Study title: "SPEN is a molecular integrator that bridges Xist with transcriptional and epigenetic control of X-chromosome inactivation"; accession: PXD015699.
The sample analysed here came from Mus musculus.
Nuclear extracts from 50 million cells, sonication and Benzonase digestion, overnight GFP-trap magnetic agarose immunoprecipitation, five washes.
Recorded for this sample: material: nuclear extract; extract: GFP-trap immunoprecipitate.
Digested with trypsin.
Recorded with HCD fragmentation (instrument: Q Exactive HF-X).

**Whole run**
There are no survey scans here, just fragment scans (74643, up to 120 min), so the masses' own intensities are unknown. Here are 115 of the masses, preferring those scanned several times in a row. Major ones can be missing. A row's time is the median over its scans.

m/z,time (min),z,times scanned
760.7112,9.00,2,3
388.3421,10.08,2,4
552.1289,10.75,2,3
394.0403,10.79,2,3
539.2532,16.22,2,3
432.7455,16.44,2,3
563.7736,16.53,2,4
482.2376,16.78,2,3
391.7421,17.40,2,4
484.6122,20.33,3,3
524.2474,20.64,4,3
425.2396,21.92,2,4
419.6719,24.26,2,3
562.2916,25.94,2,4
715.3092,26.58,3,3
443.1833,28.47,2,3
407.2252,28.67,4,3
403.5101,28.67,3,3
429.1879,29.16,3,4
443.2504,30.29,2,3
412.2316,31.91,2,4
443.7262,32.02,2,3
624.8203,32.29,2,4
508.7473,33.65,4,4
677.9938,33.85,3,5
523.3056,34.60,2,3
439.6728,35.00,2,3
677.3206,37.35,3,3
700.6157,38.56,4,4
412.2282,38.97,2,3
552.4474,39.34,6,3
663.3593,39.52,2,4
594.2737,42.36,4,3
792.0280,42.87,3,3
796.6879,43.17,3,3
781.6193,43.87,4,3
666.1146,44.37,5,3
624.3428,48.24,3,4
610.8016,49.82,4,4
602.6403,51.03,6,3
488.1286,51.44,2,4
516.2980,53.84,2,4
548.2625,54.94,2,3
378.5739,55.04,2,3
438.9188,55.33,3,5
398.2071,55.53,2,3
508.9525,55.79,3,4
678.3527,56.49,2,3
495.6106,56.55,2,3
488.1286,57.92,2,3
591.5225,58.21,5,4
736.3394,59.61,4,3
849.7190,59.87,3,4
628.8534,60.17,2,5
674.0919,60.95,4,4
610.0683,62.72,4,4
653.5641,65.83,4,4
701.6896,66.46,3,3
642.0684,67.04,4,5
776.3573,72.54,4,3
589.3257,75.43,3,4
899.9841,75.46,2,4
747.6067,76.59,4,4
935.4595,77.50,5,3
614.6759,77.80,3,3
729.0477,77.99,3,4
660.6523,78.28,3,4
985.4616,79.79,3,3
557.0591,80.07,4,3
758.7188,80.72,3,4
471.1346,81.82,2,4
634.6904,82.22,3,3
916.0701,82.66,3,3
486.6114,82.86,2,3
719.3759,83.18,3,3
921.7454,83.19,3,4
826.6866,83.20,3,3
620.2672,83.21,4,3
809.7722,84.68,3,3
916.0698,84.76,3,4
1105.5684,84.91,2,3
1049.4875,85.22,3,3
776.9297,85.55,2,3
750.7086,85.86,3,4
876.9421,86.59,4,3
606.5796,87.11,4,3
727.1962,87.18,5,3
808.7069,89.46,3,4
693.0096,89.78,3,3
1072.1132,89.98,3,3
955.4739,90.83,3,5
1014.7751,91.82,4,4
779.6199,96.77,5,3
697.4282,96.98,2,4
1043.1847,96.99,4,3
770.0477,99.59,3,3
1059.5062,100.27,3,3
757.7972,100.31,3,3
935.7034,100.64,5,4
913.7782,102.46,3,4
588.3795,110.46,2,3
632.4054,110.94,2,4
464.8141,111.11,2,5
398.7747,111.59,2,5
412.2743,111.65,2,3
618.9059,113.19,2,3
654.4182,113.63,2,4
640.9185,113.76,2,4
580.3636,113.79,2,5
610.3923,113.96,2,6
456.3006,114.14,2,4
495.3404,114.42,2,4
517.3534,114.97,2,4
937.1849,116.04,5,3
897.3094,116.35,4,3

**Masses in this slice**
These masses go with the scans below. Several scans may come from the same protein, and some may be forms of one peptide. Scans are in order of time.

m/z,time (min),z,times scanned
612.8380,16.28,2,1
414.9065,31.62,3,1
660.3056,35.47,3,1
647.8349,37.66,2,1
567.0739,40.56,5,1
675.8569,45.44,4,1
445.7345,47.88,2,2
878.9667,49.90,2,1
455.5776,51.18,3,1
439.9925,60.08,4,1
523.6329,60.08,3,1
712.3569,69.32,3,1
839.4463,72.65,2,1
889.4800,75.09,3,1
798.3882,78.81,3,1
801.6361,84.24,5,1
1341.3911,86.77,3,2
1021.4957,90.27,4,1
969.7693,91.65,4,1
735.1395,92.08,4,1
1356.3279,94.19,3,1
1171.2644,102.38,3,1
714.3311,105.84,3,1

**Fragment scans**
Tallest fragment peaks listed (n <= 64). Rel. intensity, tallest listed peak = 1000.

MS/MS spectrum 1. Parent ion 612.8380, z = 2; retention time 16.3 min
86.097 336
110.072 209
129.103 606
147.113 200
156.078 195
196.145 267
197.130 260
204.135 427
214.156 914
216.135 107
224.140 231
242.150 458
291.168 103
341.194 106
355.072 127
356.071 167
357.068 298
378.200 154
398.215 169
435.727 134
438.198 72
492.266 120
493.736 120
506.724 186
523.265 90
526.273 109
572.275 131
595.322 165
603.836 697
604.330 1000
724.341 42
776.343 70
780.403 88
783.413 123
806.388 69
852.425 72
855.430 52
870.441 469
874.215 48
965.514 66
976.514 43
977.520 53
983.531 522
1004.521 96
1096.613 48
Peptide matches:
  QIISKEQGHGK (confident)
Source protein: Phenylalanine--tRNA ligase beta subunit (Farsb, Q9WUA2)
Fragment assignments:
86.097 336 "L/I immonium"
110.072 209 "H immonium"
129.103 606 "y1-H2O"
147.113 200 "y1"
156.078 195 "?"
196.145 267 "?"
197.130 260 "?"
204.135 427 "y2"
214.156 914 "a2"
216.135 107 "internal-SK"
224.140 231 "b2-H2O"
242.150 458 "b2"
291.168 103 "?"
341.194 106 "y3"
355.072 127 "?"
356.071 167 "?"
357.068 298 "?"
378.200 154 "?"
398.215 169 "y4"
435.727 134 "y8^2"
438.198 72 "?"
492.266 120 "y9^2"
493.736 120 "?"
506.724 186 "?"
523.265 90 "?"
526.273 109 "y5"
572.275 131 "?"
595.322 165 "?"
603.836 697 "prec-H2O^2"
604.330 1000 "prec-NH3^2"
724.341 42 "?"
776.343 70 "?"
780.403 88 "?"
783.413 123 "y7"
806.388 69 "?"
852.425 72 "y8-H2O"
855.430 52 "?"
870.441 469 "y8"
874.215 48 "?"
965.514 66 "y9-H2O"
976.514 43 "?"
977.520 53 "?"
983.531 522 "y9"
1004.521 96 "b9-NH3"
1096.613 48 "y10"

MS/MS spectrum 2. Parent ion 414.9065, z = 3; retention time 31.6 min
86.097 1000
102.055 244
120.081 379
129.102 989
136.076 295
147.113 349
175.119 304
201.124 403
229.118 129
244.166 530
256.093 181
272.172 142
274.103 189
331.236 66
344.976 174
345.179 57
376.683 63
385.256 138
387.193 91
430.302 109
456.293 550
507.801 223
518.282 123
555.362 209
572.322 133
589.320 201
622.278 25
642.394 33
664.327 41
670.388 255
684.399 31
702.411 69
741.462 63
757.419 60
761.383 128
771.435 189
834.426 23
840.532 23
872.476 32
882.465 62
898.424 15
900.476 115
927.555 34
Peptide matches:
  VESSVVRIEPK (confident)
Source protein: Dimethyladenosine transferase (Dimt1, Q9D0D4)
Fragment assignments:
86.097 1000 "L/I immonium"
102.055 244 "E immonium"
120.081 379 "?"
129.102 989 "y1-H2O"
136.076 295 "?"
147.113 349 "y1"
175.119 304 "?"
201.124 403 "a2"
229.118 129 "b2"
244.166 530 "y2"
256.093 181 "?"
272.172 142 "?"
274.103 189 "?"
331.236 66 "?"
344.976 174 "?"
345.179 57 "?"
376.683 63 "?"
385.256 138 "?"
387.193 91 "?"
430.302 109 "?"
456.293 550 "?"
507.801 223 "y9^2"
518.282 123 "?"
555.362 209 "?"
572.322 133 "y10^2"
589.320 201 "?"
622.278 25 "?"
642.394 33 "y5"
664.327 41 "?"
670.388 255 "?"
684.399 31 "?"
702.411 69 "?"
741.462 63 "y6"
757.419 60 "b7"
761.383 128 "?"
771.435 189 "?"
834.426 23 "?"
840.532 23 "y7"
872.476 32 "?"
882.465 62 "?"
898.424 15 "?"
900.476 115 "?"
927.555 34 "y8"
Further peaks fit a co-eluting peptide: ASDVALPR, 2+, precursor 414.73. Ions: y1 175.119, y2 272.172, b3 274.103, y3 385.256, y4 456.293, y5 555.362, y6 670.388

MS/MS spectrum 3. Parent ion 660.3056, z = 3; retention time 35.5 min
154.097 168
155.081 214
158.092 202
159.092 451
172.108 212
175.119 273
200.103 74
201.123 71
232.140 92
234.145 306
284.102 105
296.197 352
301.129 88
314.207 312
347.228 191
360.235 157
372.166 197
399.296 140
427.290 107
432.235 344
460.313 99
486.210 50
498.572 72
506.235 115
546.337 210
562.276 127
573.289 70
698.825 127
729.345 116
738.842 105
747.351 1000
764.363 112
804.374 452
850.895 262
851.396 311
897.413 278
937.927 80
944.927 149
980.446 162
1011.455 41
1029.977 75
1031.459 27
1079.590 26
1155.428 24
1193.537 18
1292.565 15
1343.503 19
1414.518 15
Peptide matches:
  NAWNPSGEGTSPGETYRR (fairly confident)
Source protein: HIRA-interacting protein 3 (Hirip3, Q8BLH7)
Fragment assignments:
154.097 168 "?"
155.081 214 "internal-PG"
158.092 202 "a2"
159.092 451 "W immonium"
172.108 212 "?"
175.119 273 "y1"
200.103 74 "?"
201.123 71 "?"
232.140 92 "?"
234.145 306 "?"
284.102 105 "?"
296.197 352 "?"
301.129 88 "internal-WN"
314.207 312 "?"
347.228 191 "?"
360.235 157 "?"
372.166 197 "b3"
399.296 140 "?"
427.290 107 "?"
432.235 344 "?"
460.313 99 "?"
486.210 50 "b4"
498.572 72 "?"
506.235 115 "?"
546.337 210 "?"
562.276 127 "y10^2"
573.289 70 "?"
698.825 127 "y13^2"
729.345 116 "?"
738.842 105 "y14-NH3^2"
747.351 1000 "y14^2"
764.363 112 "y6-NH3"
804.374 452 "y15^2"
850.895 262 "?"
851.396 311 "?"
897.413 278 "y16^2"
937.927 80 "?"
944.927 149 "?"
980.446 162 "?"
1011.455 41 "?"
1029.977 75 "?"
1031.459 27 "?"
1079.590 26 "?"
1155.428 24 "?"
1193.537 18 "?"
1292.565 15 "?"
1343.503 19 "?"
1414.518 15 "?"

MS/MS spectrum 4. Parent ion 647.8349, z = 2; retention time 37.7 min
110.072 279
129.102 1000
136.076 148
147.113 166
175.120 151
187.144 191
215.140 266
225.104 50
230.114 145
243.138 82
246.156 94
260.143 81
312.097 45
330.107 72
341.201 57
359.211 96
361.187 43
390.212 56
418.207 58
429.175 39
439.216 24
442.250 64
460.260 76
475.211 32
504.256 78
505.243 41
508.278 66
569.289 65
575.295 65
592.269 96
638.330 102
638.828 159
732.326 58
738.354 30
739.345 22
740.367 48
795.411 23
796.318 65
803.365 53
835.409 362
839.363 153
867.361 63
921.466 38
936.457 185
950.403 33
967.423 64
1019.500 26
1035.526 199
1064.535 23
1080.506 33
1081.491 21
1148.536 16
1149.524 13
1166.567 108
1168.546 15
Peptide matches:
  KMVTPYANGWK (confident)
Source protein: RNA binding protein fox-1 homolog 2 (Rbfox2, Q8BP71)
Fragment assignments:
110.072 279 "?"
129.102 1000 "y1-H2O"
136.076 148 "Y immonium"
147.113 166 "y1"
175.120 151 "?"
187.144 191 "?"
215.140 266 "?"
225.104 50 "?"
230.114 145 "?"
243.138 82 "?"
246.156 94 "?"
260.143 81 "b2"
312.097 45 "?"
330.107 72 "?"
341.201 57 "b3-H2O"
359.211 96 "b3"
361.187 43 "?"
390.212 56 "y3"
418.207 58 "y7^2"
429.175 39 "?"
439.216 24 "?"
442.250 64 "b4-H2O"
460.260 76 "b4"
475.211 32 "?"
504.256 78 "y4"
505.243 41 "?"
508.278 66 "?"
569.289 65 "?"
575.295 65 "y5"
592.269 96 "?"
638.330 102 "?"
638.828 159 "prec-H2O^2"
732.326 58 "?"
738.354 30 "y6"
739.345 22 "?"
740.367 48 "?"
795.411 23 "?"
796.318 65 "?"
803.365 53 "?"
835.409 362 "y7"
839.363 153 "?"
867.361 63 "?"
921.466 38 "?"
936.457 185 "y8"
950.403 33 "?"
967.423 64 "?"
1019.500 26 "?"
1035.526 199 "y9"
1064.535 23 "?"
1080.506 33 "?"
1081.491 21 "?"
1148.536 16 "?"
1149.524 13 "?"
1166.567 108 "y10"
1168.546 15 "?"

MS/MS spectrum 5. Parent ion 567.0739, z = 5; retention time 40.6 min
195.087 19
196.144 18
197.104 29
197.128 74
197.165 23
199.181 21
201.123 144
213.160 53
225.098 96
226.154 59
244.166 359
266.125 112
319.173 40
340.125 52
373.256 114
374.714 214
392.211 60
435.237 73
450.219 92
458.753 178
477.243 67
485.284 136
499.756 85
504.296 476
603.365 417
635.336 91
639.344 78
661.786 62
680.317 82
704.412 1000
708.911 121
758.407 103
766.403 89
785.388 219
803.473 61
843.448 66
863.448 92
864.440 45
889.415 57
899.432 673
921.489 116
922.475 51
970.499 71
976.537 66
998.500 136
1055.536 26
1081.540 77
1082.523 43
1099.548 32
Peptide matches: not identified
A peptide near this m/z would explain some peaks: AVQRGSADNVTVMVVR, 3+, precursor 567.97. Ions: y3 373.256, y4 504.296, y5 603.365, y6 704.412, b8 785.388, b9 899.432, b10 998.500, b11 1099.548

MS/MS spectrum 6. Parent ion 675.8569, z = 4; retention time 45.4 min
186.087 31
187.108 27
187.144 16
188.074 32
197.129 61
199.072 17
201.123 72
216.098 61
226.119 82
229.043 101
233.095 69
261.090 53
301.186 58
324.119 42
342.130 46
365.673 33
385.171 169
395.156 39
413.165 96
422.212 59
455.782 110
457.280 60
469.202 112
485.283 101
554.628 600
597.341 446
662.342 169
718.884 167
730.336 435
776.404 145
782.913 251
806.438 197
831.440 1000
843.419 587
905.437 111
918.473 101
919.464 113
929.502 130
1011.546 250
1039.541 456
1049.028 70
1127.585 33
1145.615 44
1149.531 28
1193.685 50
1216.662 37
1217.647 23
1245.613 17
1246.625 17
Peptide matches:
  RESEVELPVPGAGADGPEPGLSKRPR (fairly confident)
Source protein: RNA binding protein fox-1 homolog 2 (Rbfox2, Q8BP71)
Fragment assignments:
186.087 31 "internal-GAG"
187.108 27 "?"
187.144 16 "?"
188.074 32 "?"
197.129 61 "internal-PV"
199.072 17 "?"
201.123 72 "internal-LS"
216.098 61 "?"
226.119 82 "internal-PGA"
229.043 101 "?"
233.095 69 "?"
261.090 53 "?"
301.186 58 "?"
324.119 42 "?"
342.130 46 "?"
365.673 33 "b6^2"
385.171 169 "?"
395.156 39 "?"
413.165 96 "?"
422.212 59 "b7^2"
455.782 110 "y8^2"
457.280 60 "?"
469.202 112 "internal-PGAGAD"
485.283 101 "?"
554.628 600 "y17^3"
597.341 446 "y11^2"
662.342 169 "?"
718.884 167 "y14^2"
730.336 435 "b6"
776.404 145 "?"
782.913 251 "y16^2"
806.438 197 "?"
831.440 1000 "y17^2"
843.419 587 "b7"
905.437 111 "?"
918.473 101 "?"
919.464 113 "?"
929.502 130 "y19^2"
1011.546 250 "a9"
1039.541 456 "b9"
1049.028 70 "?"
1127.585 33 "?"
1145.615 44 "?"
1149.531 28 "?"
1193.685 50 "y11"
1216.662 37 "?"
1217.647 23 "?"
1245.613 17 "?"
1246.625 17 "?"

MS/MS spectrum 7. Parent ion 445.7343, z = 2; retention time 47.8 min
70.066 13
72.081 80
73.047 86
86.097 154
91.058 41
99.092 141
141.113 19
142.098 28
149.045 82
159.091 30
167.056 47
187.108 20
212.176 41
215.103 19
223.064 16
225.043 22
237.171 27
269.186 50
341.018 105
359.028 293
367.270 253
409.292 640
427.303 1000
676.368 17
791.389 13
Peptide matches: no confident match

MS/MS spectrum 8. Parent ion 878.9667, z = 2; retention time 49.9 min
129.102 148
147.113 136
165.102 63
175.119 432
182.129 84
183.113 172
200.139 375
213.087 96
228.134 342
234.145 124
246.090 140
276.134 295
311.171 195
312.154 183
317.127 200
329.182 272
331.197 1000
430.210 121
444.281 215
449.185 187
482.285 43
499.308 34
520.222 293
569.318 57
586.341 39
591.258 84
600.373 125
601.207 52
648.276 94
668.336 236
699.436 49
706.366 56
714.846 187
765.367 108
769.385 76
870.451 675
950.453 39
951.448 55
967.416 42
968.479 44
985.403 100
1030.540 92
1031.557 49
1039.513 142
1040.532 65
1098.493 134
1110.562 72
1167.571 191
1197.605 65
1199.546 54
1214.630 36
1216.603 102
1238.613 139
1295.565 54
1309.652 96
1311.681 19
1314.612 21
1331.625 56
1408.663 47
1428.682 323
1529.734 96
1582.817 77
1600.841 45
Peptide matches:
  NMALLSQLYHSPARR (confident)
Source protein: ELAV-like protein 1 (Elavl1, P70372)
Fragment assignments:
129.102 148 "?"
147.113 136 "?"
165.102 63 "?"
175.119 432 "y1"
182.129 84 "?"
183.113 172 "?"
200.139 375 "?"
213.087 96 "?"
228.134 342 "?"
234.145 124 "?"
246.090 140 "b2"
276.134 295 "?"
311.171 195 "?"
312.154 183 "?"
317.127 200 "b3"
329.182 272 "?"
331.197 1000 "?"
430.210 121 "b4"
444.281 215 "?"
449.185 187 "?"
482.285 43 "y4-NH3"
499.308 34 "y4"
520.222 293 "?"
569.318 57 "y5-NH3"
586.341 39 "y5"
591.258 84 "?"
600.373 125 "?"
601.207 52 "?"
648.276 94 "?"
668.336 236 "?"
699.436 49 "?"
706.366 56 "y6-NH3"
714.846 187 "?"
765.367 108 "?"
769.385 76 "?"
870.451 675 "prec-NH3^2"
950.453 39 "?"
951.448 55 "?"
967.416 42 "?"
968.479 44 "?"
985.403 100 "?"
1030.540 92 "?"
1031.557 49 "?"
1039.513 142 "?"
1040.532 65 "?"
1098.493 134 "?"
1110.562 72 "?"
1167.571 191 "?"
1197.605 65 "y10-NH3"
1199.546 54 "?"
1214.630 36 "y10"
1216.603 102 "?"
1238.613 139 "?"
1295.565 54 "?"
1309.652 96 "?"
1311.681 19 "?"
1314.612 21 "?"
1331.625 56 "?"
1408.663 47 "?"
1428.682 323 "?"
1529.734 96 "?"
1582.817 77 "b14"
1600.841 45 "?"
Further peaks fit a co-eluting peptide: QVTPDGESDEVGVIPSK, 2+, precursor 878.93. Ions: y1 147.113, b2 228.134, y2 234.145, b3 329.182, y3 331.197, y4 444.281, y6 600.373, y7 699.436, y10 1030.540, y12 1216.603, y13 1331.625, y14 1428.682, y15 1529.734

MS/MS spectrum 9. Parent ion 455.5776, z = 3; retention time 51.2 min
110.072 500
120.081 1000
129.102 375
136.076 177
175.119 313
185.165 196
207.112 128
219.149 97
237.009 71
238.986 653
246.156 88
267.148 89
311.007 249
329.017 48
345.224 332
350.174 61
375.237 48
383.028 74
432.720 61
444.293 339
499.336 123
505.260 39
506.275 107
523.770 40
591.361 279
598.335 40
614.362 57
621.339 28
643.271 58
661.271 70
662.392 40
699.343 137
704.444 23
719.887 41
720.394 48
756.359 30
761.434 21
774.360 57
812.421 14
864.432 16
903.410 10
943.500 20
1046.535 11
Peptide matches:
  DGKDSASLFVVAR (confident)
Source protein: Krueppel-like factor 13 (Klf13, Q9JJZ6)
Fragment assignments:
110.072 500 "?"
120.081 1000 "F immonium"
129.102 375 "?"
136.076 177 "?"
175.119 313 "y1"
185.165 196 "?"
207.112 128 "?"
219.149 97 "?"
237.009 71 "?"
238.986 653 "?"
246.156 88 "y2"
267.148 89 "?"
311.007 249 "?"
329.017 48 "?"
345.224 332 "y3"
350.174 61 "?"
375.237 48 "?"
383.028 74 "?"
432.720 61 "?"
444.293 339 "y4"
499.336 123 "?"
505.260 39 "?"
506.275 107 "?"
523.770 40 "?"
591.361 279 "y5"
598.335 40 "?"
614.362 57 "?"
621.339 28 "?"
643.271 58 "b7-H2O"
661.271 70 "b7"
662.392 40 "?"
699.343 137 "?"
704.444 23 "y6"
719.887 41 "?"
720.394 48 "?"
756.359 30 "b8-H2O"
761.434 21 "?"
774.360 57 "b8"
812.421 14 "?"
864.432 16 "?"
903.410 10 "?"
943.500 20 "?"
1046.535 11 "?"

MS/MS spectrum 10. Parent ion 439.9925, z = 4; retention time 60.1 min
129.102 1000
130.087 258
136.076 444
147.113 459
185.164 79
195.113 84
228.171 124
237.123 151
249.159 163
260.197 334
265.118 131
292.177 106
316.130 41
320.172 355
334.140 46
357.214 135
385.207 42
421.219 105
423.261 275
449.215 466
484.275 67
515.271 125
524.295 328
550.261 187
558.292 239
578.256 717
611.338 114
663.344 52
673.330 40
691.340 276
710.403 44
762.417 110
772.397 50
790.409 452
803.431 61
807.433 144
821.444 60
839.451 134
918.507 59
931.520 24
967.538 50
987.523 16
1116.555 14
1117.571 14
Peptide matches:
  RYEEIVKEVSTYIK (confident)
Source protein: Elongation factor 1-alpha 1 (Eef1a1, P10126)
Fragment assignments:
129.102 1000 "y1-H2O"
130.087 258 "y1-NH3"
136.076 444 "Y immonium"
147.113 459 "y1"
185.164 79 "?"
195.113 84 "?"
228.171 124 "internal-VK"
237.123 151 "internal-TY-CO"
249.159 163 "?"
260.197 334 "y2"
265.118 131 "internal-TY"
292.177 106 "a2"
316.130 41 "?"
320.172 355 "b2"
334.140 46 "?"
357.214 135 "internal-VKE"
385.207 42 "?"
421.219 105 "a3"
423.261 275 "y3"
449.215 466 "b3"
484.275 67 "y8^2"
515.271 125 "b8-H2O^2"
524.295 328 "?"
550.261 187 "a4"
558.292 239 "?"
578.256 717 "b4"
611.338 114 "y5"
663.344 52 "a5"
673.330 40 "b5-H2O"
691.340 276 "b5"
710.403 44 "y6"
762.417 110 "a6"
772.397 50 "b6-H2O"
790.409 452 "b6"
803.431 61 "?"
807.433 144 "?"
821.444 60 "y7-H2O"
839.451 134 "y7"
918.507 59 "b7"
931.520 24 "?"
967.538 50 "y8"
987.523 16 "?"
1116.555 14 "?"
1117.571 14 "?"

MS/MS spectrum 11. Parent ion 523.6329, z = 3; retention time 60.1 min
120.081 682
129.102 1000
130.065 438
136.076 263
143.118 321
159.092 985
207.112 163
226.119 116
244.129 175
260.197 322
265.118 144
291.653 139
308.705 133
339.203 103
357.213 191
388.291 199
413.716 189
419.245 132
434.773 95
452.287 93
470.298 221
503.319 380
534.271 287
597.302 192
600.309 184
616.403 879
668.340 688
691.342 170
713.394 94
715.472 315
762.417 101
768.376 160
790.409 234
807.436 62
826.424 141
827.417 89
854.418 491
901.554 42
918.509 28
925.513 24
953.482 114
Peptide matches:
  GSFK[+14.0157]YAWVLDKLK (fairly confident)
Source protein: Elongation factor 1-alpha 1 (Eef1a1, P10126) (or a close relative)
Fragment assignments:
120.081 682 "F immonium"
129.102 1000 "y1-H2O"
130.065 438 "?"
136.076 263 "Y immonium"
143.118 321 "?"
159.092 985 "W immonium"
207.112 163 "?"
226.119 116 "?"
244.129 175 "internal-DK"
260.197 322 "y2"
265.118 144 "?"
291.653 139 "?"
308.705 133 "y5^2"
339.203 103 "?"
357.213 191 "internal-LDK"
388.291 199 "y3"
413.716 189 "?"
419.245 132 "?"
434.773 95 "?"
452.287 93 "?"
470.298 221 "internal-LDKL"
503.319 380 "y4"
534.271 287 "?"
597.302 192 "b5"
600.309 184 "?"
616.403 879 "y5"
668.340 688 "b6"
691.342 170 "?"
713.394 94 "?"
715.472 315 "y6"
762.417 101 "?"
768.376 160 "?"
790.409 234 "?"
807.436 62 "?"
826.424 141 "a7"
827.417 89 "?"
854.418 491 "b7"
901.554 42 "y7"
918.509 28 "?"
925.513 24 "?"
953.482 114 "b8"

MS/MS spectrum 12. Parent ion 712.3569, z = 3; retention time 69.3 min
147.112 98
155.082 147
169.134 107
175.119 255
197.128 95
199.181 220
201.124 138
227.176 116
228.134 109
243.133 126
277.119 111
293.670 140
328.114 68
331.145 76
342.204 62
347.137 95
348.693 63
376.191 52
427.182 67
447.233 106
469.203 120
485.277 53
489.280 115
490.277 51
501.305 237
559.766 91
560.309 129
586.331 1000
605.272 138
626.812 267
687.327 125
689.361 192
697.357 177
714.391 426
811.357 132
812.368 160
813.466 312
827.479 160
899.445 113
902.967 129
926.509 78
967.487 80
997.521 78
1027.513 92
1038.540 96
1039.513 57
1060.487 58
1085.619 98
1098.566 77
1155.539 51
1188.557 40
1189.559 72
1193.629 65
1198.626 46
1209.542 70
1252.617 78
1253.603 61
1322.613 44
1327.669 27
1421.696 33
Peptide matches:
  ESEVELPVPGAGADGPEPGLSK (fairly confident)
Source protein: RNA binding protein fox-1 homolog 2 (Rbfox2, Q8BP71)
Fragment assignments:
147.112 98 "y1"
155.082 147 "?"
169.134 107 "?"
175.119 255 "?"
197.128 95 "?"
199.181 220 "?"
201.124 138 "?"
227.176 116 "?"
228.134 109 "?"
243.133 126 "?"
277.119 111 "?"
293.670 140 "?"
328.114 68 "b3-H2O"
331.145 76 "?"
342.204 62 "?"
347.137 95 "?"
348.693 63 "?"
376.191 52 "?"
427.182 67 "b4-H2O"
447.233 106 "?"
469.203 120 "?"
485.277 53 "?"
489.280 115 "?"
490.277 51 "?"
501.305 237 "y5"
559.766 91 "?"
560.309 129 "?"
586.331 1000 "?"
605.272 138 "?"
626.812 267 "y14^2"
687.327 125 "b6"
689.361 192 "?"
697.357 177 "?"
714.391 426 "?"
811.357 132 "?"
812.368 160 "?"
813.466 312 "?"
827.479 160 "?"
899.445 113 "y9"
902.967 129 "?"
926.509 78 "?"
967.487 80 "?"
997.521 78 "?"
1027.513 92 "y11"
1038.540 96 "?"
1039.513 57 "?"
1060.487 58 "?"
1085.619 98 "?"
1098.566 77 "?"
1155.539 51 "?"
1188.557 40 "?"
1189.559 72 "?"
1193.629 65 "?"
1198.626 46 "?"
1209.542 70 "?"
1252.617 78 "y14"
1253.603 61 "?"
1322.613 44 "?"
1327.669 27 "?"
1421.696 33 "?"

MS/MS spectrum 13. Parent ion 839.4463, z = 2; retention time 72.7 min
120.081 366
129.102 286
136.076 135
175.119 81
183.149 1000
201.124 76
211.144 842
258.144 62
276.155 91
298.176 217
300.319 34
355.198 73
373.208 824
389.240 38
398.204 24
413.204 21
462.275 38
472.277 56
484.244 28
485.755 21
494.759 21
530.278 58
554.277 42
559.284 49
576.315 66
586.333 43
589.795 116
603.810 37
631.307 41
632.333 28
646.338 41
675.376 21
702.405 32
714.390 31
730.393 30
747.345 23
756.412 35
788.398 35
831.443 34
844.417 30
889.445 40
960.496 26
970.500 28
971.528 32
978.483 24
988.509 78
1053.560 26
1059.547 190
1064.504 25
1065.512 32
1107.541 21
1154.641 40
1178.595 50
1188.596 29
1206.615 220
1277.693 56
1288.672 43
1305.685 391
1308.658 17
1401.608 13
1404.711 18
Peptide matches:
  KIGYNPDTVAFVPISG (confident)
Source protein: Elongation factor 1-alpha 1 (Eef1a1, P10126)
Fragment assignments:
120.081 366 "F immonium"
129.102 286 "?"
136.076 135 "Y immonium"
175.119 81 "?"
183.149 1000 "internal-PI-CO"
201.124 76 "internal-TV"
211.144 842 "internal-PI"
258.144 62 "y3-H2O"
276.155 91 "y3"
298.176 217 "internal-PIS"
300.319 34 "?"
355.198 73 "y4-H2O"
373.208 824 "y4"
389.240 38 "?"
398.204 24 "?"
413.204 21 "internal-PDTV"
462.275 38 "b4"
472.277 56 "y5"
484.244 28 "internal-PDTVA"
485.755 21 "b9-H2O^2"
494.759 21 "b9^2"
530.278 58 "b10^2"
554.277 42 "?"
559.284 49 "b5-NH3"
576.315 66 "b5"
586.333 43 "?"
589.795 116 "?"
603.810 37 "b11^2"
631.307 41 "internal-PDTVAF"
632.333 28 "?"
646.338 41 "?"
675.376 21 "?"
702.405 32 "?"
714.390 31 "?"
730.393 30 "?"
747.345 23 "?"
756.412 35 "?"
788.398 35 "b7"
831.443 34 "?"
844.417 30 "?"
889.445 40 "b8"
960.496 26 "?"
970.500 28 "b9-H2O"
971.528 32 "?"
978.483 24 "?"
988.509 78 "b9"
1053.560 26 "?"
1059.547 190 "b10"
1064.504 25 "?"
1065.512 32 "?"
1107.541 21 "?"
1154.641 40 "?"
1178.595 50 "?"
1188.596 29 "b11-H2O"
1206.615 220 "b11"
1277.693 56 "a12"
1288.672 43 "?"
1305.685 391 "b12"
1308.658 17 "?"
1401.608 13 "?"
1404.711 18 "?"

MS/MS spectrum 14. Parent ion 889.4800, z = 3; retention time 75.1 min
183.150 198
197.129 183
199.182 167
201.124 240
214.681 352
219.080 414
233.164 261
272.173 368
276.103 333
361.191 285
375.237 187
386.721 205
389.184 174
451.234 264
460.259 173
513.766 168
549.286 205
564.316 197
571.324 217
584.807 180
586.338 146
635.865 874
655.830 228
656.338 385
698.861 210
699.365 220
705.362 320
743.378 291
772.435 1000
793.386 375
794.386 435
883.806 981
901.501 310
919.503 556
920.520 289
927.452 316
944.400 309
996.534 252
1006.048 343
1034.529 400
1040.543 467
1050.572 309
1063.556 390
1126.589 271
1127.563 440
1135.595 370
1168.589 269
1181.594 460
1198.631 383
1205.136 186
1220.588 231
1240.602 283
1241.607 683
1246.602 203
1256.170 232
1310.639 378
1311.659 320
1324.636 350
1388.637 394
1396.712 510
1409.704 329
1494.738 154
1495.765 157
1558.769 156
Peptide matches:
  LQREEAAEVAALDVANIISSTGRPR (fairly confident)
Source protein: HIRA-interacting protein 3 (Hirip3, Q8BLH7)
Fragment assignments:
183.150 198 "?"
197.129 183 "?"
199.182 167 "?"
201.124 240 "?"
214.681 352 "?"
219.080 414 "?"
233.164 261 "?"
272.173 368 "y2"
276.103 333 "?"
361.191 285 "?"
375.237 187 "?"
386.721 205 "?"
389.184 174 "?"
451.234 264 "?"
460.259 173 "?"
513.766 168 "b9^2"
549.286 205 "b10^2"
564.316 197 "?"
571.324 217 "?"
584.807 180 "b11^2"
586.338 146 "y5"
635.865 874 "y12^2"
655.830 228 "?"
656.338 385 "b5"
698.861 210 "b13^2"
699.365 220 "b13^2 iso1"
705.362 320 "?"
743.378 291 "y7-NH3"
772.435 1000 "?"
793.386 375 "?"
794.386 435 "?"
883.806 981 "prec-NH3^3"
901.501 310 "?"
919.503 556 "?"
920.520 289 "?"
927.452 316 "b8"
944.400 309 "?"
996.534 252 "?"
1006.048 343 "y20^2"
1034.529 400 "?"
1040.543 467 "?"
1050.572 309 "?"
1063.556 390 "?"
1126.589 271 "y22-NH3^2"
1127.563 440 "?"
1135.595 370 "?"
1168.589 269 "b11"
1181.594 460 "?"
1198.631 383 "?"
1205.136 186 "?"
1220.588 231 "?"
1240.602 283 "?"
1241.607 683 "?"
1246.602 203 "?"
1256.170 232 "?"
1310.639 378 "?"
1311.659 320 "?"
1324.636 350 "?"
1388.637 394 "?"
1396.712 510 "b13"
1409.704 329 "?"
1494.738 154 "?"
1495.765 157 "b14"
1558.769 156 "?"

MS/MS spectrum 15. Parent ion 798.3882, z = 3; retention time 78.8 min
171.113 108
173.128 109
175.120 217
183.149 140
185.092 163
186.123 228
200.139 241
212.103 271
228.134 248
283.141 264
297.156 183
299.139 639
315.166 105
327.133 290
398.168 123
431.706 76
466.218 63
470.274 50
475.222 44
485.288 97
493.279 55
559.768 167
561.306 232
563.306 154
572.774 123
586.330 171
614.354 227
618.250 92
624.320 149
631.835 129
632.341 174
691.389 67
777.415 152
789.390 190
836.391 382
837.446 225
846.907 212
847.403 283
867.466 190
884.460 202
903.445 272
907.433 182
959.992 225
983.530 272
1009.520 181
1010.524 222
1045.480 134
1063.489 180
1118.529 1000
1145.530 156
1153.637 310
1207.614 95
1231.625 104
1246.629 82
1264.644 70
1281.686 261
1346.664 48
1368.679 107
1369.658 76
Peptide matches:
  QTAGNYNLSNVLPNAPDMAQFK (fairly confident)
Source protein: ADP-ribosylation factor GTPase-activating protein 3 (Arfgap3, Q9D8S3)
Fragment assignments:
171.113 108 "?"
173.128 109 "?"
175.120 217 "?"
183.149 140 "?"
185.092 163 "?"
186.123 228 "?"
200.139 241 "?"
212.103 271 "b2-H2O"
228.134 248 "?"
283.141 264 "b3-H2O"
297.156 183 "internal-NLS-H2O"
299.139 639 "?"
315.166 105 "internal-NLS"
327.133 290 "?"
398.168 123 "internal-NAPD"
431.706 76 "?"
466.218 63 "?"
470.274 50 "?"
475.222 44 "?"
485.288 97 "?"
493.279 55 "y4"
559.768 167 "y10^2"
561.306 232 "?"
563.306 154 "?"
572.774 123 "?"
586.330 171 "?"
614.354 227 "?"
618.250 92 "b6-NH3"
624.320 149 "y5"
631.835 129 "?"
632.341 174 "?"
691.389 67 "?"
777.415 152 "?"
789.390 190 "?"
836.391 382 "y7"
837.446 225 "?"
846.907 212 "?"
847.403 283 "?"
867.466 190 "?"
884.460 202 "?"
903.445 272 "?"
907.433 182 "y8"
959.992 225 "?"
983.530 272 "?"
1009.520 181 "?"
1010.524 222 "?"
1045.480 134 "b10-H2O"
1063.489 180 "b10"
1118.529 1000 "y10"
1145.530 156 "b11-NH3"
1153.637 310 "?"
1207.614 95 "?"
1231.625 104 "y11"
1246.629 82 "?"
1264.644 70 "?"
1281.686 261 "?"
1346.664 48 "?"
1368.679 107 "?"
1369.658 76 "?"

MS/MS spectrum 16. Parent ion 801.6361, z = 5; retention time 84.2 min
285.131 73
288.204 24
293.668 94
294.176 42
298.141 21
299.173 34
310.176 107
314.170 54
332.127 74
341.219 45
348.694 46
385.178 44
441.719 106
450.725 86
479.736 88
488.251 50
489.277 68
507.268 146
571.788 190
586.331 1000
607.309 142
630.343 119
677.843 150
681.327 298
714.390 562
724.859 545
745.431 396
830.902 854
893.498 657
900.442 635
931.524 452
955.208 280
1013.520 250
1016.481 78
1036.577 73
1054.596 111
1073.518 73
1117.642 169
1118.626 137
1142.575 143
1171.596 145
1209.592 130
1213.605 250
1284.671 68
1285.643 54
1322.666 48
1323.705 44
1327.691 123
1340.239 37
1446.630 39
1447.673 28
Peptide matches:
  KDGS[-18.0106]ASGTTLLEALDCILPPTRPTDKPLRLPLQDVYK (doubtful)
  KDGSAS[-18.0106]GTTLLEALDCILPPTRPTDKPLRLPLQDVYK (doubtful)
  KD[-18.0106]GSASGTTLLEALDCILPPTRPTDKPLRLPLQDVYK (doubtful)
  KDGSASGT[-18.0106]TLLEALDCILPPTRPTDKPLRLPLQDVYK (doubtful)
Too few site-determining ions to place the modification firmly.
Source protein: Elongation factor 1-alpha 1 (Eef1a1, P10126), if the peptide is right
Fragment assignments under the best match:
285.131 73 "?"
288.204 24 "?"
293.668 94 "?"
294.176 42 "?"
298.141 21 "?"
299.173 34 "?"
310.176 107 "y2"
314.170 54 "internal-LEA"
332.127 74 "internal-LDC"
341.219 45 "?"
348.694 46 "?"
385.178 44 "b9-H2O^2"
441.719 106 "b10-H2O^2"
450.725 86 "b10^2"
479.736 88 "?"
488.251 50 "?"
489.277 68 "?"
507.268 146 "b11^2"
571.788 190 "b12^2"
586.331 1000 "?"
607.309 142 "b13^2"
630.343 119 "?"
677.843 150 "?"
681.327 298 "?"
714.390 562 "?"
724.859 545 "?"
745.431 396 "y19^3"
830.902 854 "?"
893.498 657 "y23^3"
900.442 635 "b10"
931.524 452 "?"
955.208 280 "?"
1013.520 250 "b11"
1016.481 78 "?"
1036.577 73 "?"
1054.596 111 "?"
1073.518 73 "?"
1117.642 169 "y19^2"
1118.626 137 "?"
1142.575 143 "b12"
1171.596 145 "?"
1209.592 130 "?"
1213.605 250 "b13"
1284.671 68 "?"
1285.643 54 "?"
1322.666 48 "?"
1323.705 44 "?"
1327.691 123 "?"
1340.239 37 "?"
1446.630 39 "?"
1447.673 28 "?"

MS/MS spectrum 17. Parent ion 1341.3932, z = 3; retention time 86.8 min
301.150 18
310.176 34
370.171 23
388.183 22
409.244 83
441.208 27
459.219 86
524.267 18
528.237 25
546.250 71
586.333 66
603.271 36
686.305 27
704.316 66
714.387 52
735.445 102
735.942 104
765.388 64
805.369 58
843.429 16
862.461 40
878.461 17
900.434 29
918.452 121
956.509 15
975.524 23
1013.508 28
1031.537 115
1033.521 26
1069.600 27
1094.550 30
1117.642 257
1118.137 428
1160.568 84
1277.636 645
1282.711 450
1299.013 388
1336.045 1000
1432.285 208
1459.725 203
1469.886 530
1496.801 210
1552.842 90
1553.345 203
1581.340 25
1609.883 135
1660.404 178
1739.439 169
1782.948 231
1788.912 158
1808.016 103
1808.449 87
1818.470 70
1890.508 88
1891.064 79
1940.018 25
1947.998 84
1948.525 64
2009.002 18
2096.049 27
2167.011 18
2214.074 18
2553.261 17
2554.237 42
Peptide matches:
  KDGSASGTTLLEALDCILPPTRPTDKPLRLPLQDVYK (fairly confident)
Source protein: Elongation factor 1-alpha 1 (Eef1a1, P10126)
Fragment assignments:
301.150 18 "b3"
310.176 34 "y2"
370.171 23 "b4-H2O"
388.183 22 "b4"
409.244 83 "y3"
441.208 27 "b5-H2O"
459.219 86 "b5"
524.267 18 "y4"
528.237 25 "b6-H2O"
546.250 71 "b6"
586.333 66 "?"
603.271 36 "b7"
686.305 27 "b8-H2O"
704.316 66 "b8"
714.387 52 "?"
735.445 102 "y12^2"
735.942 104 "y12^2 iso1"
765.388 64 "?"
805.369 58 "b9"
843.429 16 "?"
862.461 40 "y7"
878.461 17 "?"
900.434 29 "b10-H2O"
918.452 121 "b10"
956.509 15 "?"
975.524 23 "?"
1013.508 28 "?"
1031.537 115 "b11"
1033.521 26 "b21-H2O^2"
1069.600 27 "?"
1094.550 30 "?"
1117.642 257 "y19^2"
1118.137 428 "y19^2 iso1"
1160.568 84 "b12"
1277.636 645 "?"
1282.711 450 "?"
1299.013 388 "?"
1336.045 1000 "?"
1432.285 208 "?"
1459.725 203 "b15"
1469.886 530 "y12"
1496.801 210 "?"
1552.842 90 "y27^2"
1553.345 203 "y27^2 iso1"
1581.340 25 "?"
1609.883 135 "?"
1660.404 178 "?"
1739.439 169 "?"
1782.948 231 "?"
1788.912 158 "b18"
1808.016 103 "?"
1808.449 87 "?"
1818.470 70 "?"
1890.508 88 "?"
1891.064 79 "?"
1940.018 25 "?"
1947.998 84 "?"
1948.525 64 "?"
2009.002 18 "?"
2096.049 27 "?"
2167.011 18 "?"
2214.074 18 "?"
2553.261 17 "b25"
2554.237 42 "?"

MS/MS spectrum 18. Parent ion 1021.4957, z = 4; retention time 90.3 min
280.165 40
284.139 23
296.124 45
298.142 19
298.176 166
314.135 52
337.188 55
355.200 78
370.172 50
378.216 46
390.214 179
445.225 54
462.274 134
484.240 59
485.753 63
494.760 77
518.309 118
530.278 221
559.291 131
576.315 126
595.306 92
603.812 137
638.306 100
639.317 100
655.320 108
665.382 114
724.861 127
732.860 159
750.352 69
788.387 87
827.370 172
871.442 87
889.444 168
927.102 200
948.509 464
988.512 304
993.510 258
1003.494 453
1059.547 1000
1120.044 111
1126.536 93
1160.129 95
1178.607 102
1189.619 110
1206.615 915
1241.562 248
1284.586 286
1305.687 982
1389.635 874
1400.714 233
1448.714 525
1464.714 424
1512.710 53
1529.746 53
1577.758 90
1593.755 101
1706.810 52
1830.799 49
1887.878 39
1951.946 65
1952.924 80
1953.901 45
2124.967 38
Compared with scan 13, this peptide measures about 2405.08 Da heavier. Shared peaks include that scan's b8, b9, b9^2, b10, b10^2, b11, b11^2 and b12.
Peptide matches:
  KIGYNPDTVAFVPISGWNGDNMLEPSANM[+15.9949]PWFKGWK (leaning)
  KIGYNPDTVAFVPISGWNGDNM[+15.9949]LEPSANMPWFKGWK (doubtful)
Too few site-determining ions to place the modification firmly.
Source protein: Elongation factor 1-alpha 1 (Eef1a1, P10126)
Fragment assignments under the best match:
280.165 40 "internal-PIS-H2O"
284.139 23 "internal-PW"
296.124 45 "internal-PDT-H2O"
298.142 19 "?"
298.176 166 "internal-PIS"
314.135 52 "internal-PDT"
337.188 55 "b6^2"
355.200 78 "internal-PISG"
370.172 50 "internal-PSAN"
378.216 46 "?"
390.214 179 "y3"
445.225 54 "b8^2"
462.274 134 "b4"
484.240 59 "internal-PDTVA"
485.753 63 "b9-H2O^2"
494.760 77 "b9^2"
518.309 118 "y4"
530.278 221 "b10^2"
559.291 131 "b5-NH3"
576.315 126 "b5"
595.306 92 "b11-NH3^2"
603.812 137 "b11^2"
638.306 100 "?"
639.317 100 "?"
655.320 108 "internal-PISGWN"
665.382 114 "y5"
724.861 127 "?"
732.860 159 "y12^2"
750.352 69 "?"
788.387 87 "b7"
827.370 172 "?"
871.442 87 "?"
889.444 168 "b8"
927.102 200 "?"
948.509 464 "y7"
988.512 304 "b9"
993.510 258 "?"
1003.494 453 "?"
1059.547 1000 "b10"
1120.044 111 "?"
1126.536 93 "?"
1160.129 95 "?"
1178.607 102 "?"
1189.619 110 "?"
1206.615 915 "b11"
1241.562 248 "?"
1284.586 286 "y22^2"
1305.687 982 "b12"
1389.635 874 "y24^2"
1400.714 233 "y12-CH4SO"
1448.714 525 "?"
1464.714 424 "y12"
1512.710 53 "y26^2"
1529.746 53 "?"
1577.758 90 "?"
1593.755 101 "y13"
1706.810 52 "?"
1830.799 49 "?"
1887.878 39 "?"
1951.946 65 "?"
1952.924 80 "?"
1953.901 45 "?"
2124.967 38 "?"

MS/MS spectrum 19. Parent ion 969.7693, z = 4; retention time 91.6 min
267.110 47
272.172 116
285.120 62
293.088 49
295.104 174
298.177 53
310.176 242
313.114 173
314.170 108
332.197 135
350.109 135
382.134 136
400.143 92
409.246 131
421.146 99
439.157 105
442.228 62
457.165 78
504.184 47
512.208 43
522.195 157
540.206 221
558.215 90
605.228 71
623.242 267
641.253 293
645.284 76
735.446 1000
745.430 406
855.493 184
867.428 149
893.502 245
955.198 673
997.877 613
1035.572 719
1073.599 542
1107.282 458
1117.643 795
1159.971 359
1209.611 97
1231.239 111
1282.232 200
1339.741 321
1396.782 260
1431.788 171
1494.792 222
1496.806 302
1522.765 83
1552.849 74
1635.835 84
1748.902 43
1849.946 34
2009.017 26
Peptide matches:
  DGS[-18.0106]ASGTTLLEALDCILPPTRPTDKPLRLPLQDVYK (doubtful)
  D[-18.0106]GSASGTTLLEALDCILPPTRPTDKPLRLPLQDVYK (doubtful)
Too few site-determining ions to place the modification firmly.
Source protein: Elongation factor 1-alpha 1 (Eef1a1, P10126), if the peptide is right
Fragment assignments under the best match:
267.110 47 "?"
272.172 116 "?"
285.120 62 "a4"
293.088 49 "?"
295.104 174 "b4-H2O"
298.177 53 "?"
310.176 242 "y2"
313.114 173 "b4"
314.170 108 "internal-LEA"
332.197 135 "?"
350.109 135 "?"
382.134 136 "b5-H2O"
400.143 92 "b5"
409.246 131 "y3"
421.146 99 "?"
439.157 105 "b6-H2O"
442.228 62 "internal-PTDK"
457.165 78 "b6"
504.184 47 "?"
512.208 43 "?"
522.195 157 "?"
540.206 221 "b7-H2O"
558.215 90 "b7"
605.228 71 "?"
623.242 267 "?"
641.253 293 "b8-H2O"
645.284 76 "?"
735.446 1000 "y12^2"
745.430 406 "y19^3"
855.493 184 "?"
867.428 149 "b10-H2O"
893.502 245 "y23^3"
955.198 673 "?"
997.877 613 "y26^3"
1035.572 719 "y27^3"
1073.599 542 "?"
1107.282 458 "?"
1117.643 795 "y19^2"
1159.971 359 "?"
1209.611 97 "?"
1231.239 111 "?"
1282.232 200 "y22^2"
1339.741 321 "y23^2"
1396.782 260 "?"
1431.788 171 "y25^2"
1494.792 222 "?"
1496.806 302 "?"
1522.765 83 "?"
1552.849 74 "y27^2"
1635.835 84 "?"
1748.902 43 "?"
1849.946 34 "?"
2009.017 26 "?"

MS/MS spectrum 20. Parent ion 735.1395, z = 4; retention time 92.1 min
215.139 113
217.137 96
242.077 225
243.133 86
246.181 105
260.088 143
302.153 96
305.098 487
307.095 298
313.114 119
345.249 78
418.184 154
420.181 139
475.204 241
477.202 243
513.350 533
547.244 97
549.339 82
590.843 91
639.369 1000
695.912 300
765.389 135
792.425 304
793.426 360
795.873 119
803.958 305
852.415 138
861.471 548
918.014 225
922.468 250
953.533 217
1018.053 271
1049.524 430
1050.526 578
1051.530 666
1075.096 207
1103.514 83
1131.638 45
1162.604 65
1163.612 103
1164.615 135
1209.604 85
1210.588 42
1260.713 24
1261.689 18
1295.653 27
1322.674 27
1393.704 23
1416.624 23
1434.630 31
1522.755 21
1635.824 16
Peptide matches:
  DGSASGTTLLEALDCILPPTRPTDKPLR (fairly confident)
Source protein: Elongation factor 1-alpha 1 (Eef1a1, P10126)
Fragment assignments:
215.139 113 "internal-TL"
217.137 96 "?"
242.077 225 "b3-H2O"
243.133 86 "internal-LE"
246.181 105 "?"
260.088 143 "b3"
302.153 96 "?"
305.098 487 "?"
307.095 298 "?"
313.114 119 "b4-H2O"
345.249 78 "?"
418.184 154 "?"
420.181 139 "?"
475.204 241 "?"
477.202 243 "?"
513.350 533 "y4"
547.244 97 "?"
549.339 82 "?"
590.843 91 "y10^2"
639.369 1000 "y11^2"
695.912 300 "y12^2"
765.389 135 "?"
792.425 304 "?"
793.426 360 "?"
795.873 119 "?"
803.958 305 "y14^2"
852.415 138 "?"
861.471 548 "y15^2"
918.014 225 "y16^2"
922.468 250 "?"
953.533 217 "y17^2"
1018.053 271 "y18^2"
1049.524 430 "?"
1050.526 578 "?"
1051.530 666 "?"
1075.096 207 "?"
1103.514 83 "b12"
1131.638 45 "?"
1162.604 65 "?"
1163.612 103 "?"
1164.615 135 "?"
1209.604 85 "?"
1210.588 42 "?"
1260.713 24 "?"
1261.689 18 "?"
1295.653 27 "?"
1322.674 27 "?"
1393.704 23 "?"
1416.624 23 "b15-H2O"
1434.630 31 "b15"
1522.755 21 "?"
1635.824 16 "?"

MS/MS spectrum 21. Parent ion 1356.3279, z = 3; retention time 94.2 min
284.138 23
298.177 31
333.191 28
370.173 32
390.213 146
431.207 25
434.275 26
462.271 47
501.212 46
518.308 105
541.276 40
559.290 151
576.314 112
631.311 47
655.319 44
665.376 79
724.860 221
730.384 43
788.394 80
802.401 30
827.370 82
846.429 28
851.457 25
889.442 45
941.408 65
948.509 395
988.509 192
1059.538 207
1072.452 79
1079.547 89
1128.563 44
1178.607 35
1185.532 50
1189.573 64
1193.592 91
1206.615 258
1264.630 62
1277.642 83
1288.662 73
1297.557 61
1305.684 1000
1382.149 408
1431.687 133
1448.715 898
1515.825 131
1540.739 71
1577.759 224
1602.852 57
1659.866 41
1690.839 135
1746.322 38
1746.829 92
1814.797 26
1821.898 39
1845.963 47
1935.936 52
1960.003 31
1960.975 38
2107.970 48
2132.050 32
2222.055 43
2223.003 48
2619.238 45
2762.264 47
Against scan 13, the neutral mass is about 2389.08 Da heavier. The peaks in common include that scan's b4, b5, b7, b8, b9, b10, b11 and b12. Shifted by that mass: that scan's y4 to 2762.264 (y24 here).
Peptide matches:
  KIGYNPDTVAFVPISGWNGDNMLEPSANMPWFKGWK (confident)
Source protein: Elongation factor 1-alpha 1 (Eef1a1, P10126)
Fragment assignments:
284.138 23 "internal-PW"
298.177 31 "internal-PIS"
333.191 28 "y2"
370.173 32 "internal-PSAN"
390.213 146 "y3"
431.207 25 "internal-PWF"
434.275 26 "a4"
462.271 47 "b4"
501.212 46 "internal-PSANM"
518.308 105 "y4"
541.276 40 "internal-PISGW"
559.290 151 "b5-NH3"
576.314 112 "b5"
631.311 47 "internal-PDTVAF"
655.319 44 "internal-PISGWN"
665.376 79 "y5"
724.860 221 "y12^2"
730.384 43 "?"
788.394 80 "b7"
802.401 30 "internal-PWFKGW"
827.370 82 "?"
846.429 28 "?"
851.457 25 "y6"
889.442 45 "b8"
941.408 65 "?"
948.509 395 "y7"
988.509 192 "b9"
1059.538 207 "b10"
1072.452 79 "?"
1079.547 89 "y8"
1128.563 44 "?"
1178.607 35 "?"
1185.532 50 "?"
1189.573 64 "?"
1193.592 91 "y9"
1206.615 258 "b11"
1264.630 62 "y10"
1277.642 83 "?"
1288.662 73 "b12-NH3"
1297.557 61 "?"
1305.684 1000 "b12"
1382.149 408 "?"
1431.687 133 "y12-NH3"
1448.715 898 "y12"
1515.825 131 "b14"
1540.739 71 "?"
1577.759 224 "y13"
1602.852 57 "b15"
1659.866 41 "b16"
1690.839 135 "y14"
1746.322 38 "y31^2"
1746.829 92 "y31^2 iso1"
1814.797 26 "?"
1821.898 39 "?"
1845.963 47 "b17"
1935.936 52 "y16"
1960.003 31 "b18"
1960.975 38 "?"
2107.970 48 "y18"
2132.050 32 "b20"
2222.055 43 "?"
2223.003 48 "?"
2619.238 45 "b24"
2762.264 47 "y24"

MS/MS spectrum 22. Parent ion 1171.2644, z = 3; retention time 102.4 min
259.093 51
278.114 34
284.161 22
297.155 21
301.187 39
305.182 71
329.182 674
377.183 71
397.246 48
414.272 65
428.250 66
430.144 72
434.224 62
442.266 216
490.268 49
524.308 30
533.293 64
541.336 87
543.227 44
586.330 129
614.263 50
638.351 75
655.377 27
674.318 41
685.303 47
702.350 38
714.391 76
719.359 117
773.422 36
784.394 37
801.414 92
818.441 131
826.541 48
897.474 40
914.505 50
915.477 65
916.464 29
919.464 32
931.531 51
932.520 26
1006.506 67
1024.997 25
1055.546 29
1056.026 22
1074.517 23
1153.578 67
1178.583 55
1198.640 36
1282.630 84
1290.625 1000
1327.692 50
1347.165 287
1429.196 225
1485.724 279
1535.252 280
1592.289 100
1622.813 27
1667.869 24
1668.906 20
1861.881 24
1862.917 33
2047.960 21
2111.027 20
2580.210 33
Peptide matches:
  TNLIVNYLPQNMTQEELRSLFSSIGEVESAK selected as M+1 (fairly confident)
Source protein: ELAV-like protein 1 (Elavl1, P70372)
Fragment assignments:
259.093 51 "internal-EE"
278.114 34 "internal-NY"
284.161 22 "?"
297.155 21 "?"
301.187 39 "a3"
305.182 71 "y3"
329.182 674 "b3"
377.183 71 "internal-VNY"
397.246 48 "?"
414.272 65 "a4"
428.250 66 "?"
430.144 72 "?"
434.224 62 "y4"
442.266 216 "b4"
490.268 49 "internal-IVNY"
524.308 30 "b5-NH3"
533.293 64 "y5"
541.336 87 "b5"
543.227 44 "?"
586.330 129 "?"
614.263 50 "?"
638.351 75 "b6-NH3"
655.377 27 "b6"
674.318 41 "?"
685.303 47 "?"
702.350 38 "?"
714.391 76 "?"
719.359 117 "y7"
773.422 36 "?"
784.394 37 "?"
801.414 92 "b7-NH3"
818.441 131 "b7"
826.541 48 "?"
897.474 40 "?"
914.505 50 "b8-NH3"
915.477 65 "?"
916.464 29 "?"
919.464 32 "y9"
931.531 51 "b8"
932.520 26 "?"
1006.506 67 "y10"
1024.997 25 "?"
1055.546 29 "y19^2"
1056.026 22 "?"
1074.517 23 "?"
1153.578 67 "y11"
1178.583 55 "?"
1198.640 36 "?"
1282.630 84 "?"
1290.625 1000 "y23^2"
1327.692 50 "?"
1347.165 287 "y24^2"
1429.196 225 "?"
1485.724 279 "y26^2"
1535.252 280 "y27^2"
1592.289 100 "?"
1622.813 27 "?"
1667.869 24 "?"
1668.906 20 "?"
1861.881 24 "?"
1862.917 33 "y17-H2O"
2047.960 21 "?"
2111.027 20 "?"
2580.210 33 "?"

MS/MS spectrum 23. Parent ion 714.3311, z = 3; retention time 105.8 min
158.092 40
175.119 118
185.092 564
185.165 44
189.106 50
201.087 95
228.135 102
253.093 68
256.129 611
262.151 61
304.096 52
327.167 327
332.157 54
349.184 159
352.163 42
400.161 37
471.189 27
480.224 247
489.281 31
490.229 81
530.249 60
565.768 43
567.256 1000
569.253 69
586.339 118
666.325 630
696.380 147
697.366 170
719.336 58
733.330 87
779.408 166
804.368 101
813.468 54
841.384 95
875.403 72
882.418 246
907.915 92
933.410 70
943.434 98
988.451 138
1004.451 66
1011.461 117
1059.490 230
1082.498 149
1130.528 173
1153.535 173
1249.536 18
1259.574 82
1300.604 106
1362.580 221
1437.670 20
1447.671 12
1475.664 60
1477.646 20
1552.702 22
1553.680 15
Peptide matches:
  [+42.0106]-AAAAYVDHFAAECLVSMSSR (confident)
Source protein: Krueppel-like factor 13 (Klf13, Q9JJZ6)
Fragment assignments:
158.092 40 "y1-NH3"
175.119 118 "y1"
185.092 564 "b2"
185.165 44 "?"
189.106 50 "?"
201.087 95 "internal-AE"
228.135 102 "a3"
253.093 68 "internal-DH"
256.129 611 "b3"
262.151 61 "y2"
304.096 52 "internal-AEC"
327.167 327 "b4"
332.157 54 "y3-NH3"
349.184 159 "y3"
352.163 42 "internal-VDH"
400.161 37 "internal-DHF"
471.189 27 "?"
480.224 247 "y4"
489.281 31 "?"
490.229 81 "b5"
530.249 60 "b10^2"
565.768 43 "b11^2"
567.256 1000 "y5"
569.253 69 "?"
586.339 118 "?"
666.325 630 "y6"
696.380 147 "?"
697.366 170 "?"
719.336 58 "y13^2"
733.330 87 "?"
779.408 166 "y7"
804.368 101 "?"
813.468 54 "?"
841.384 95 "b8"
875.403 72 "?"
882.418 246 "y8"
907.915 92 "y16^2"
933.410 70 "?"
943.434 98 "y17^2"
988.451 138 "b9"
1004.451 66 "?"
1011.461 117 "y9"
1059.490 230 "b10"
1082.498 149 "y10"
1130.528 173 "b11"
1153.535 173 "y11"
1249.536 18 "?"
1259.574 82 "b12"
1300.604 106 "y12"
1362.580 221 "b13"
1437.670 20 "y13"
1447.671 12 "a14"
1475.664 60 "b14"
1477.646 20 "?"
1552.702 22 "y14"
1553.680 15 "?"

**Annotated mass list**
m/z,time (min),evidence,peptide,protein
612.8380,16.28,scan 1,QIISKEQGHGK,Farsb
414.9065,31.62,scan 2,VESSVVRIEPK,Dimt1
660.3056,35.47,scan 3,NAWNPSGEGTSPGETYRR,Hirip3
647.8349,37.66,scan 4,KMVTPYANGWK,Rbfox2
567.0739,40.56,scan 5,not assigned,-
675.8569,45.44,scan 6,RESEVELPVPGAGADGPEPGLSKRPR,Rbfox2
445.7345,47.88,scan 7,not assigned,-
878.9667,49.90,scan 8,NMALLSQLYHSPARR,Elavl1
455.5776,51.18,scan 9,DGKDSASLFVVAR,Klf13
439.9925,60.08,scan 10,RYEEIVKEVSTYIK,Eef1a1
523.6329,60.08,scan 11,GSFK[+14.0157]YAWVLDKLK,Eef1a1 (or a close relative)
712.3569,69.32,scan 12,ESEVELPVPGAGADGPEPGLSK,Rbfox2
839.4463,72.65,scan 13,KIGYNPDTVAFVPISG,Eef1a1
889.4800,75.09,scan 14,LQREEAAEVAALDVANIISSTGRPR,Hirip3
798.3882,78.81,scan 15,QTAGNYNLSNVLPNAPDMAQFK,Arfgap3
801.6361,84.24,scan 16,KDGS[-18.0106]ASGTTLLEALDCILPPTRPTDKPLRLPLQDVYK (only a guess),"Eef1a1, if the peptide is right"
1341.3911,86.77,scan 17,KDGSASGTTLLEALDCILPPTRPTDKPLRLPLQDVYK,Eef1a1
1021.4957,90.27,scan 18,KIGYNPDTVAFVPISGWNGDNMLEPSANM[+15.9949]PWFKGWK (site uncertain),Eef1a1
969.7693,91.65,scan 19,DGS[-18.0106]ASGTTLLEALDCILPPTRPTDKPLRLPLQDVYK (only a guess),"Eef1a1, if the peptide is right"
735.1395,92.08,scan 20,DGSASGTTLLEALDCILPPTRPTDKPLR,Eef1a1
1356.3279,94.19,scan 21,KIGYNPDTVAFVPISGWNGDNMLEPSANMPWFKGWK,Eef1a1
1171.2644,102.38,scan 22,TNLIVNYLPQNMTQEELRSLFSSIGEVESAK selected as M+1,Elavl1
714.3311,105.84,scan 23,[+42.0106]-AAAAYVDHFAAECLVSMSSR,Klf13

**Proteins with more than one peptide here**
- Scans 3 and 14: 2 peptides of HIRA-interacting protein 3 (Hirip3, Q8BLH7). These scans cover residues 527-551 and 554-571 of its 601 residues.
- Scans 4, 6 and 12: 3 peptides of RNA binding protein fox-1 homolog 2 (Rbfox2, Q8BP71). These scans cover residues 25-50 and 263-273 of its 449 residues.
- Scans 8 and 22: 2 peptides of ELAV-like protein 1 (Elavl1, P70372). These scans cover residues 20-50 and 192-206 of its 326 residues.
- Scans 9 and 23: 2 peptides of Krueppel-like factor 13 (Klf13, Q9JJZ6). These scans cover residues 2-21 and 53-65 of its 289 residues.
- Scans 10, 11, 13, 17, 18, 20 and 21: 6 peptides of Elongation factor 1-alpha 1 (Eef1a1, P10126). These scans cover residues 52-64, 166-215 and 219-255 of its 462 residues. 1 of the peptides could also come from a close relative. Scans 16 and 19 may belong here too.